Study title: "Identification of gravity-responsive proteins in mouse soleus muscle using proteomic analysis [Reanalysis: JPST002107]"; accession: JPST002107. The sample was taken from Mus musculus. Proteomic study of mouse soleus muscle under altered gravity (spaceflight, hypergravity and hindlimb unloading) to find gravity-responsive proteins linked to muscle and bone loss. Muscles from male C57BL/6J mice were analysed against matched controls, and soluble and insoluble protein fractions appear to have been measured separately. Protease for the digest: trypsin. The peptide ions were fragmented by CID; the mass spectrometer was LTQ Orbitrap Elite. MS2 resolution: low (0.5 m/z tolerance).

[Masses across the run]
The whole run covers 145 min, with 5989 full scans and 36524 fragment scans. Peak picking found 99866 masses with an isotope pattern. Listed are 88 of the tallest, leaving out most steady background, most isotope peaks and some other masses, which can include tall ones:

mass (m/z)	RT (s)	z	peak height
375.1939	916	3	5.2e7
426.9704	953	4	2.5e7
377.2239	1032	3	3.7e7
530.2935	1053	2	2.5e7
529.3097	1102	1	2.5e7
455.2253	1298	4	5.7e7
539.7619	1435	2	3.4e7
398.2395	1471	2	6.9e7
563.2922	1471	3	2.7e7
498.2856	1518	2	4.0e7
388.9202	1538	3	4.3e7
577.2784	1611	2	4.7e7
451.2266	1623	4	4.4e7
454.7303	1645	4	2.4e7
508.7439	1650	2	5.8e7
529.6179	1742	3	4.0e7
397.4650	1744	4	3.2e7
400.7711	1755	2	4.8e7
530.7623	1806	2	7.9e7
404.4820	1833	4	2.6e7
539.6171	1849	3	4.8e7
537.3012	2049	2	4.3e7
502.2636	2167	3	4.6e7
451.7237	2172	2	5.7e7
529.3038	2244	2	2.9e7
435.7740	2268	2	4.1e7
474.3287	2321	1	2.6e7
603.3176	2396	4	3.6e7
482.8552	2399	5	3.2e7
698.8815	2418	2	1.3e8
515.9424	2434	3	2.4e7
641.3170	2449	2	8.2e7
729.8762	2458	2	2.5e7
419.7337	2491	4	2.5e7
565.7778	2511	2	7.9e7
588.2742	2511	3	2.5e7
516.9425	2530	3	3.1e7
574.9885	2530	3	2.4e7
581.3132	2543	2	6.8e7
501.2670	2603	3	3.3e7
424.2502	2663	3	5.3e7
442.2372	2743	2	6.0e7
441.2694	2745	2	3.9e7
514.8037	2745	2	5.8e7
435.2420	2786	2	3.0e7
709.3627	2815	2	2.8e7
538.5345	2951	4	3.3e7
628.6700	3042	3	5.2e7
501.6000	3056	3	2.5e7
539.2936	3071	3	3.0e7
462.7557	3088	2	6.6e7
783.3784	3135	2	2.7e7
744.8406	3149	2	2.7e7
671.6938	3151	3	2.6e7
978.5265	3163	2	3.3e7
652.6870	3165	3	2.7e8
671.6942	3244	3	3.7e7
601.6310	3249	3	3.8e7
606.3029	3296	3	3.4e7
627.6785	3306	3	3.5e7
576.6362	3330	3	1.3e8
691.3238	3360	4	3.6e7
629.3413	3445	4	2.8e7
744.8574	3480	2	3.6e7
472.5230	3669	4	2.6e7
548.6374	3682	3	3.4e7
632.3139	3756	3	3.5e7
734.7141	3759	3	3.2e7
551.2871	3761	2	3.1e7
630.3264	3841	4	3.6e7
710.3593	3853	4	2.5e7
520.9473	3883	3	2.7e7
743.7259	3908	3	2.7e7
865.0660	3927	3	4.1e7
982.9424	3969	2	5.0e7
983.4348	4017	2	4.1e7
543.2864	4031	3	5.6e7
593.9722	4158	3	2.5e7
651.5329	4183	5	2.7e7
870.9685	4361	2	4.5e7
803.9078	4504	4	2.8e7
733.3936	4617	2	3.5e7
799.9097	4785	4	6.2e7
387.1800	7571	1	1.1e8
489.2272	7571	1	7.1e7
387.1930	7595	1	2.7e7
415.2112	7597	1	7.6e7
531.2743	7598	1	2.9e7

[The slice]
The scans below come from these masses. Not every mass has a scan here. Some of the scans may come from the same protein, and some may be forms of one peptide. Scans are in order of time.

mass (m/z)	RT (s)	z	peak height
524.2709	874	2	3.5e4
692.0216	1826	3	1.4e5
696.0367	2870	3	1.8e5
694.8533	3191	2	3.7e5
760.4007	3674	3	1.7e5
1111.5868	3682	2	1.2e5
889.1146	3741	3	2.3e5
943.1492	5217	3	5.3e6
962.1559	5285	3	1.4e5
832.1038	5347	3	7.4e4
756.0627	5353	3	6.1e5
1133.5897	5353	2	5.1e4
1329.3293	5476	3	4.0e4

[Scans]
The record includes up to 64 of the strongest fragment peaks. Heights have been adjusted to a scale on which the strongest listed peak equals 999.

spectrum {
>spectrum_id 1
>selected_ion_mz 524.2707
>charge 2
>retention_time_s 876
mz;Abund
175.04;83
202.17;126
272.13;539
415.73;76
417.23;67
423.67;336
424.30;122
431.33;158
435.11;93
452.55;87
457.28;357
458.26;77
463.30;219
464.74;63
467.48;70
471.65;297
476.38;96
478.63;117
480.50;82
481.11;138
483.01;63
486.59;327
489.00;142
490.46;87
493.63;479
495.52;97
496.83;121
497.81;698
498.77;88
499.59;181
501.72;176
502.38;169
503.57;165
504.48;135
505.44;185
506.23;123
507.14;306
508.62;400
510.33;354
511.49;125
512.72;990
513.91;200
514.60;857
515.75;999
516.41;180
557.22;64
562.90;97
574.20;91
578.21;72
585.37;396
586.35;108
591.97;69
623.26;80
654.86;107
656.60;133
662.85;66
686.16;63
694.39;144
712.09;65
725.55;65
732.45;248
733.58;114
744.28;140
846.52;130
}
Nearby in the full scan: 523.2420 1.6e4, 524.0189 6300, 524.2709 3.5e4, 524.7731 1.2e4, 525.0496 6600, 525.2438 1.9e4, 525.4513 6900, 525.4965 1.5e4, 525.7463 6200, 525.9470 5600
Best hit: SNNFQK(cam)PR (90%)
Fragment assignments:
ion	m/z
y1	175.04
b2	202.17
y2	272.13
y6^2	423.67
y3	457.28
y3+i	458.26
b4	463.30
p-H2O^2	515.75
b5-NH3	574.20
y4	585.37
y4+i	586.35
y5	732.45
y5+i	733.58
y6	846.52

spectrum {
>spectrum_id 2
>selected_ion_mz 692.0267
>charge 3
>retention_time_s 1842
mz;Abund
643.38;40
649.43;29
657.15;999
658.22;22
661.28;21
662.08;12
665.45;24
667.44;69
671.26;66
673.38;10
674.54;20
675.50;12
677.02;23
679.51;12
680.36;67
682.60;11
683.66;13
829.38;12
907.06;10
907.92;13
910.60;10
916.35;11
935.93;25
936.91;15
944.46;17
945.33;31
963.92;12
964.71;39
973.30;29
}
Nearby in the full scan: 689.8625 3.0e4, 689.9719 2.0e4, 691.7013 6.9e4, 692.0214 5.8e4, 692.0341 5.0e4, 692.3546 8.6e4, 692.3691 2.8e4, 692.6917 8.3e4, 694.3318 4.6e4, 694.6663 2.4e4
Best hit: K(cm)GSSFQTVSALHRENLNK (35%)
Fragment assignments:
ion	m/z
b17^2	964.71

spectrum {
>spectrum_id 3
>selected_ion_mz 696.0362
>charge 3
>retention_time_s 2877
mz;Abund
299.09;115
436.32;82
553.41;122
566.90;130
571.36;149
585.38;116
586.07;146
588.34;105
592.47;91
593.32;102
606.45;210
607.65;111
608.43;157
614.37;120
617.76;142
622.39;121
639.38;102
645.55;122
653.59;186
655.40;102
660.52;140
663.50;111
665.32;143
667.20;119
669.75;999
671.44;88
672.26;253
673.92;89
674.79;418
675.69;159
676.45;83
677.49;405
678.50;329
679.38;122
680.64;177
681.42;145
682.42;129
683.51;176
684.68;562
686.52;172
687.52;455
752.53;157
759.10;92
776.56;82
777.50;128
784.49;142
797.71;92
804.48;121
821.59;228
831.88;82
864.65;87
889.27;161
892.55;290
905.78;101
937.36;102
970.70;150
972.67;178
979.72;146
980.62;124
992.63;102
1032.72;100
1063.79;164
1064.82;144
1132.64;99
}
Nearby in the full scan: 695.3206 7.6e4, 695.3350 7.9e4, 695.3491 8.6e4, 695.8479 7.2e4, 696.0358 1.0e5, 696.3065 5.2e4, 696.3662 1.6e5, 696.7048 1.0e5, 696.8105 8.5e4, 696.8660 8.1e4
Best hit: KGAEK(cam)LLGSLDIDHNQYK (30%) or KGAE(cam)KLLGSLDIDHNQYK (15%) or (cam)-KGAEKLLGSLDIDHNQYK (5%) or K(cam)GAEKLLGSLDIDHNQYK (5%)
Fragment assignments under the best match:
ion	m/z
b5	571.36
b11^2	585.38
y11^2	645.55
y5-NH3	672.26
b6	684.68
y6	804.48
b16^2	889.27
b17^2 or y17-H2O^2	970.70
y17^2	979.72

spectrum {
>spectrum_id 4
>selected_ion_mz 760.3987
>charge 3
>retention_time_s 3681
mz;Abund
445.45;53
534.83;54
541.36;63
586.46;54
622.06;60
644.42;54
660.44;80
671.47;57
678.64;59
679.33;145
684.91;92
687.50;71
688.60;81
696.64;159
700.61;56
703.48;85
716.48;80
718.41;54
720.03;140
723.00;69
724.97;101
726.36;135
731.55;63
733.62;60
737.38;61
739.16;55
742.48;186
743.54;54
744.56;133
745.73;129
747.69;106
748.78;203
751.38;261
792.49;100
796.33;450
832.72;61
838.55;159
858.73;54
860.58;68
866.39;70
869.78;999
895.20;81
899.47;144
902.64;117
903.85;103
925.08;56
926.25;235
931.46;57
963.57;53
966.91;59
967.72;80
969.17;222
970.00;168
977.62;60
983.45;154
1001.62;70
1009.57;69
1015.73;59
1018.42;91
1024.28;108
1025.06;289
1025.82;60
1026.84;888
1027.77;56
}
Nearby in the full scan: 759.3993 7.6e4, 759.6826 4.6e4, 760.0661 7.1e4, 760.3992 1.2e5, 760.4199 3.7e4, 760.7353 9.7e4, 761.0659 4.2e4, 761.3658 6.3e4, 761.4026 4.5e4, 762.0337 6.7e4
Best hit: LLSNLFANYAGADAPADK(cm)GKGK (15%) or LLSNLFANYAGADAPADKGK(cm)GK (15%) or LLSNLFANYAGADAPADKGKGK(cm) (5%)
Fragment assignments under the best match:
ion	m/z
b5	541.36
a6	660.44
b7-NH3	742.48
b7-NH3+i	743.54
y16^2	796.33
y17^2	869.78
y19^2	983.45
y20^2	1026.84

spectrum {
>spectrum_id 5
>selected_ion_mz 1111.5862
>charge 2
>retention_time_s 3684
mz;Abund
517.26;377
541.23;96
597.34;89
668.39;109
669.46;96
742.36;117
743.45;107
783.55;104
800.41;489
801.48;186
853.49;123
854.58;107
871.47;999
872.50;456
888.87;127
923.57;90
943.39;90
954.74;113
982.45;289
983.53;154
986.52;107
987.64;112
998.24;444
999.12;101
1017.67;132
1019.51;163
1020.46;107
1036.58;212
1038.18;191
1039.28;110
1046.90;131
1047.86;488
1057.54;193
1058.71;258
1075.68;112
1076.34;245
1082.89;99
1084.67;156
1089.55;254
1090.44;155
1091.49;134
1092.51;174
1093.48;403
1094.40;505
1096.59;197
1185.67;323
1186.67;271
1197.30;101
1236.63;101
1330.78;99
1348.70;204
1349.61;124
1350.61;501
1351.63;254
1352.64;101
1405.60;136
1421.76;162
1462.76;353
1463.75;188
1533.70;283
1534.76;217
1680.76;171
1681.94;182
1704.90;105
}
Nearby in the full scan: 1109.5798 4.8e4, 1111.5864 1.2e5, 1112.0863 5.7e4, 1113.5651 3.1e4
Best hit: LLSNLFANYAGADAPADKGKGK isolated at M+1 (99%)
Fragment assignments:
ion	m/z
y5	517.26
b5	541.23
b7-NH3	742.36
y8	800.41
y8+i	801.48
y9-H2O	853.49
y9	871.47
y9+i	872.50
y19^2	954.74
y10	986.52
y20^2	998.24
b9-NH3	1019.51
b9-NH3+i	1020.46
b9	1036.58
b21^2	1038.18
y11	1057.54
b10-H2O	1089.55
y12-H2O	1096.59
y13	1185.67
y13+i	1186.67
y14	1348.70
y14+i	1349.61
b13	1350.61
b13+i	1351.63
b14	1421.76
y15	1462.76
y15+i	1463.75
y16	1533.70
y16+i	1534.76
y17	1680.76
y17+i	1681.94
b17	1704.90

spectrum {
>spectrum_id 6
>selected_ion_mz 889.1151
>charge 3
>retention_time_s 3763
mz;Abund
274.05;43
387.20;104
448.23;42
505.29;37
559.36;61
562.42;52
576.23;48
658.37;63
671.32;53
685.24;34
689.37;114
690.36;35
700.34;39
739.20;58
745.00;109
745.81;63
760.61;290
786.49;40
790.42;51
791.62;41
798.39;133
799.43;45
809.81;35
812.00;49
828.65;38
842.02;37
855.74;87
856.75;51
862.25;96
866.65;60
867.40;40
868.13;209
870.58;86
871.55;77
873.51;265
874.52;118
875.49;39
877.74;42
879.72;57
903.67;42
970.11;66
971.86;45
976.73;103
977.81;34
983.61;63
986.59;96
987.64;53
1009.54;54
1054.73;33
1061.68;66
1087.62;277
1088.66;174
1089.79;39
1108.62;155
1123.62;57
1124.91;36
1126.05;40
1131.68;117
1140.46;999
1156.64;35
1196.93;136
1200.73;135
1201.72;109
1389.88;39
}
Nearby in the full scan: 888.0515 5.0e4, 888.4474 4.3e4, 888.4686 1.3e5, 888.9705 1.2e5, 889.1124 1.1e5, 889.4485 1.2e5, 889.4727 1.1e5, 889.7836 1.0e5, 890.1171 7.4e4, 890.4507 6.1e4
Best hit: C(cam)IIPNETKSPGVMDNPLVM(ox)HQLR (98%)
Fragment assignments:
ion	m/z
b2	274.05
b3	387.20
y8^2	505.29
y5	700.34
y20^3	760.61
y21^3	798.39
y14^2	812.00
y15^2	855.74
y17^2	970.11
b18^2	983.61
y8	1009.54
b10 or y20^2	1140.46
y21^2	1196.93

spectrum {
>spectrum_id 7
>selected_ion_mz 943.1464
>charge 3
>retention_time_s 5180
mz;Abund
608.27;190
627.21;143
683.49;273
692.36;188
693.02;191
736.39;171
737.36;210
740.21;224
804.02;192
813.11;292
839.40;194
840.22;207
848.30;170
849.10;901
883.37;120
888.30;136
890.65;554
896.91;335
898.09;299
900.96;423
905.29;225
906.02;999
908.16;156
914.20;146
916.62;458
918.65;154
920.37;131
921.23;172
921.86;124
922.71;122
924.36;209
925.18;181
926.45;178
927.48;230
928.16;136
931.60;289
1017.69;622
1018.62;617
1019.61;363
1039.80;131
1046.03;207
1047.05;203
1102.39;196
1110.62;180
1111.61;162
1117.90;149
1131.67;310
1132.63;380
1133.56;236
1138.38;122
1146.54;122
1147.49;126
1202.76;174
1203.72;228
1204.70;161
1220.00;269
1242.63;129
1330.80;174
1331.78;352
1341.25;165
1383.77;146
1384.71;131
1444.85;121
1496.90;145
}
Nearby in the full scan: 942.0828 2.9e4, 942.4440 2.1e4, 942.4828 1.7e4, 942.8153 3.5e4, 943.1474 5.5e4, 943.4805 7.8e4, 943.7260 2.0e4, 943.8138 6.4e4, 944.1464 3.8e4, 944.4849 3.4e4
Best hit: DQTPGKGTLEDQIIQANPALEAFGN(deam)AK (50%) or DQTPGKGTLEDQIIQAN(deam)PALEAFGNAK (35%)
Fragment assignments under the best match:
ion	m/z
y6	608.27
b13^2	692.36
y7	737.36
b15^2	813.11
y17^2	900.96
b20^2	1046.03
b21^2	1110.62
y11	1132.63
y11+i	1133.56
b22^2	1146.54
y12	1203.72
y12+i	1204.70
b23^2	1220.00
y24^2 or a12	1242.63
y13	1331.78
b26^2	1341.25
b13	1383.77
b13+i	1384.71
y14	1444.85
b14	1496.90

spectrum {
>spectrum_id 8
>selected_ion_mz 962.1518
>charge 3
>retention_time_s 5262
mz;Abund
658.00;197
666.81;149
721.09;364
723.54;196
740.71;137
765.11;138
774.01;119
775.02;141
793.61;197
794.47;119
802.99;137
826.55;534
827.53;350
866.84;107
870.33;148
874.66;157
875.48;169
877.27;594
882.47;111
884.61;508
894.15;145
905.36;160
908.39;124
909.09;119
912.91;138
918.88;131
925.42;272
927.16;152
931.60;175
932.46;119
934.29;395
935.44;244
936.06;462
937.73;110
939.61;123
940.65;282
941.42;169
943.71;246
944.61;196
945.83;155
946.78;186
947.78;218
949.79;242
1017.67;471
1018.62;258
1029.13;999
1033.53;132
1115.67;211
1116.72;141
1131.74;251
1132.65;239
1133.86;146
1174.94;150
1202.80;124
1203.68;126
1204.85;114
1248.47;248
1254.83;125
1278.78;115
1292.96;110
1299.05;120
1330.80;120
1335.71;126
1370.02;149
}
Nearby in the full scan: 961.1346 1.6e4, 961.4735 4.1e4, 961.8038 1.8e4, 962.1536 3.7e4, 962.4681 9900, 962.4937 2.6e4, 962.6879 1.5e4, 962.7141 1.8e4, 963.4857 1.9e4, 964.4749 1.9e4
Best hit: DQTPGK(cm)GTLEDQIIQANPALEAFGNAK (30%)
Fragment assignments:
ion	m/z
b13^2	721.09
b16^2	877.27
b17^2	934.29
y10	1017.67
y11	1131.74
y12	1202.80
y13	1330.80
b26^2	1370.02

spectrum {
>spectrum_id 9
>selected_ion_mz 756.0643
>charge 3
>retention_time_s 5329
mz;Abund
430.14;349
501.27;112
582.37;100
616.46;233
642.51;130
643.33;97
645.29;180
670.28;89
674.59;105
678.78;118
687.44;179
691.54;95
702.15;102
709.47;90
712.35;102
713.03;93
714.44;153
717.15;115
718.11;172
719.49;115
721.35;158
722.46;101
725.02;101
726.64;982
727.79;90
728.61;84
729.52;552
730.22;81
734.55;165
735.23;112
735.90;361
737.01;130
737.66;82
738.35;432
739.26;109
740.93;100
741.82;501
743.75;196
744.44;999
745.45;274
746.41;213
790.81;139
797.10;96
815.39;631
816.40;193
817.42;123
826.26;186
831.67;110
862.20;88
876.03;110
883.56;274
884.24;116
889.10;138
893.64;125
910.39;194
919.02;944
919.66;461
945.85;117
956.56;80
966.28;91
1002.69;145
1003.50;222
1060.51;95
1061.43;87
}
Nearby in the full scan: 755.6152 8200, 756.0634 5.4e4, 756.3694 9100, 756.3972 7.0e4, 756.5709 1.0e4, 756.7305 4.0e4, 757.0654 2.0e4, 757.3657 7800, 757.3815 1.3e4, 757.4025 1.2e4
Best hit: SSLKLLSNLFANYAGADAPADK (99%)
Fragment assignments:
ion	m/z
y4	430.14
y5	501.27
y12^2	582.37
y6	616.46
b6	642.51
y7	687.44
y14^2 or b7-NH3	712.35
b13^2	726.64
b7	729.52
y8	744.44
y8+i	745.45
b15^2	790.81
y9	815.39
y9+i	816.40
b16^2	826.26
b17^2	883.56
b18^2	919.02
b9	956.56
b21^2	1060.51

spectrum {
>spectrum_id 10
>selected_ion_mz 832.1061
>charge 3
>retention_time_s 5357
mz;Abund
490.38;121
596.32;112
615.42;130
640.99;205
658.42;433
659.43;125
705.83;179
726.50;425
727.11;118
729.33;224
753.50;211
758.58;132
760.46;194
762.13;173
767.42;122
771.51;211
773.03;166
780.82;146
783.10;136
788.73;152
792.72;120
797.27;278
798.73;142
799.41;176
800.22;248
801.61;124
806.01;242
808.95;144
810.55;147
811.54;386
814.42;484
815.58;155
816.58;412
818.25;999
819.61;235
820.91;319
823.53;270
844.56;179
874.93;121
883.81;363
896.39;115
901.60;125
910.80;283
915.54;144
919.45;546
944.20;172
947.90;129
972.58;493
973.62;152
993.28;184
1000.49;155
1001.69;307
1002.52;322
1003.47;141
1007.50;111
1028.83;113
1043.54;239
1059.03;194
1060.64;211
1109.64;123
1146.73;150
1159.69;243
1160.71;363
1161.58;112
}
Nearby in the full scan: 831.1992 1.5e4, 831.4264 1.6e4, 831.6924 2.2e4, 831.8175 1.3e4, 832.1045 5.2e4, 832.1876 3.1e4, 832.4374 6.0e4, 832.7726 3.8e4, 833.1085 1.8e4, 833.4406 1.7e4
Best hit: SSLKLLSNLFANYAGADAPADK(carb)GK (35%) or SSLKLLSNLFANYAGADAPADKGK(carb) (5%)
Fragment assignments under the best match:
ion	m/z
y4	490.38
y6	658.42
y6+i	659.43
b13^2	726.50
y7 or b7	729.33
b14^2	762.13
y8	844.56
b17^2 or y17^2	883.81
y9	915.54
b18^2	919.45
y10	972.58
y10+i	973.62
y11	1043.54
b21^2	1060.64
y22^2	1160.71

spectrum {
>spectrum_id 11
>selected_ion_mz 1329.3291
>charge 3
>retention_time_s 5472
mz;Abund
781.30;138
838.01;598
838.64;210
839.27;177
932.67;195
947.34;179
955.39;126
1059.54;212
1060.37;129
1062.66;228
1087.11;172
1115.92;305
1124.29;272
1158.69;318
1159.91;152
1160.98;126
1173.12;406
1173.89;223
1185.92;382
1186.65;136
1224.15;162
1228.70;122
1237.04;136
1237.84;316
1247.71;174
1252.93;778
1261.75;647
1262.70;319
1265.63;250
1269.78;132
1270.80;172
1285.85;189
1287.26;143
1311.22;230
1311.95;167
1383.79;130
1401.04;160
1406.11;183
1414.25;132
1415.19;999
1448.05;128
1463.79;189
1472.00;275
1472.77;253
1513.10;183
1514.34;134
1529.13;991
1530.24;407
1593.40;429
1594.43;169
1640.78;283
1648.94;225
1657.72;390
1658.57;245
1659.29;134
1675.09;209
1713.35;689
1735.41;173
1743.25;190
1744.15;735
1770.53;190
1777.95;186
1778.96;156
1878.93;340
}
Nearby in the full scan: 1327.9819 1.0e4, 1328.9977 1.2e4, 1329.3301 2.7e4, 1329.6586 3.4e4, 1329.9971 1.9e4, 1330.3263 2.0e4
Best hit: MVSLLQEKNDLQLQVQAEQDNLADAEERC(cam)DQLIK isolated at M+1 (80%) or MVSLLQEKN(deam)DLQLQVQAEQDNLADAEERC(cam)DQLIK (5%)
Fragment assignments under the best match:
ion	m/z
y14^2	838.01
y7	932.67
y18^2	1059.54
y27^3	1062.66
b10	1158.69
y20^2	1173.12
y30^3	1185.92
y10	1261.75
y10+i	1262.70
b22^2	1269.78
y24^2	1414.25
y25^2	1472.00
y26^2	1529.13
b14	1640.78
y28^2	1657.72
y14	1675.09
b30^2	1743.25
y30^2	1777.95

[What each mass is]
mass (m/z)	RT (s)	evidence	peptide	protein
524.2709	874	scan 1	SNNFQK(cam)PR	Myh7 (or a close relative)
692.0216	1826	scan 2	K(cm)GSSFQTVSALHRENLNK (only a guess)	Myh7 (or a close relative), if the peptide is right
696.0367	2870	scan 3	KGAEK(cam)LLGSLDIDHNQYK (only a guess)	Myh7 (or a close relative), if the peptide is right
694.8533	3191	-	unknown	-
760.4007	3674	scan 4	LLSNLFANYAGADAPADK(cm)GKGK (only a guess)	Myh7, if the peptide is right
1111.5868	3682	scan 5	LLSNLFANYAGADAPADKGKGK isolated at M+1	Myh7
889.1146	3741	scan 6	C(cam)IIPNETKSPGVMDNPLVM(ox)HQLR	Myh7
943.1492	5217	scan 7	DQTPGKGTLEDQIIQANPALEAFGN(deam)AK (only a guess)	Myh7, if the peptide is right
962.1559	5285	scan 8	DQTPGK(cm)GTLEDQIIQANPALEAFGNAK (only a guess)	Myh7, if the peptide is right
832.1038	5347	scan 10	SSLKLLSNLFANYAGADAPADK(carb)GK (only a guess)	Myh7, if the peptide is right
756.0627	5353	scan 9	SSLKLLSNLFANYAGADAPADK	Myh7
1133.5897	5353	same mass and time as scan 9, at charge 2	SSLKLLSNLFANYAGADAPADK	Myh7
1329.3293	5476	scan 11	MVSLLQEKNDLQLQVQAEQDNLADAEERC(cam)DQLIK isolated at M+1 (modification uncertain)	Myh7

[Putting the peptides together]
- Scans 1, 5, 6, 9 and 11: 5 peptides of Myosin-7 (Myh7, Q91Z83). These scans cover residues 560-567, 612-637, 672-694 and 877-910 of its 1935 residues. 1 of the peptides could also come from a close relative. Scans 2, 3, 4, 7, 8 and 10 may belong here too.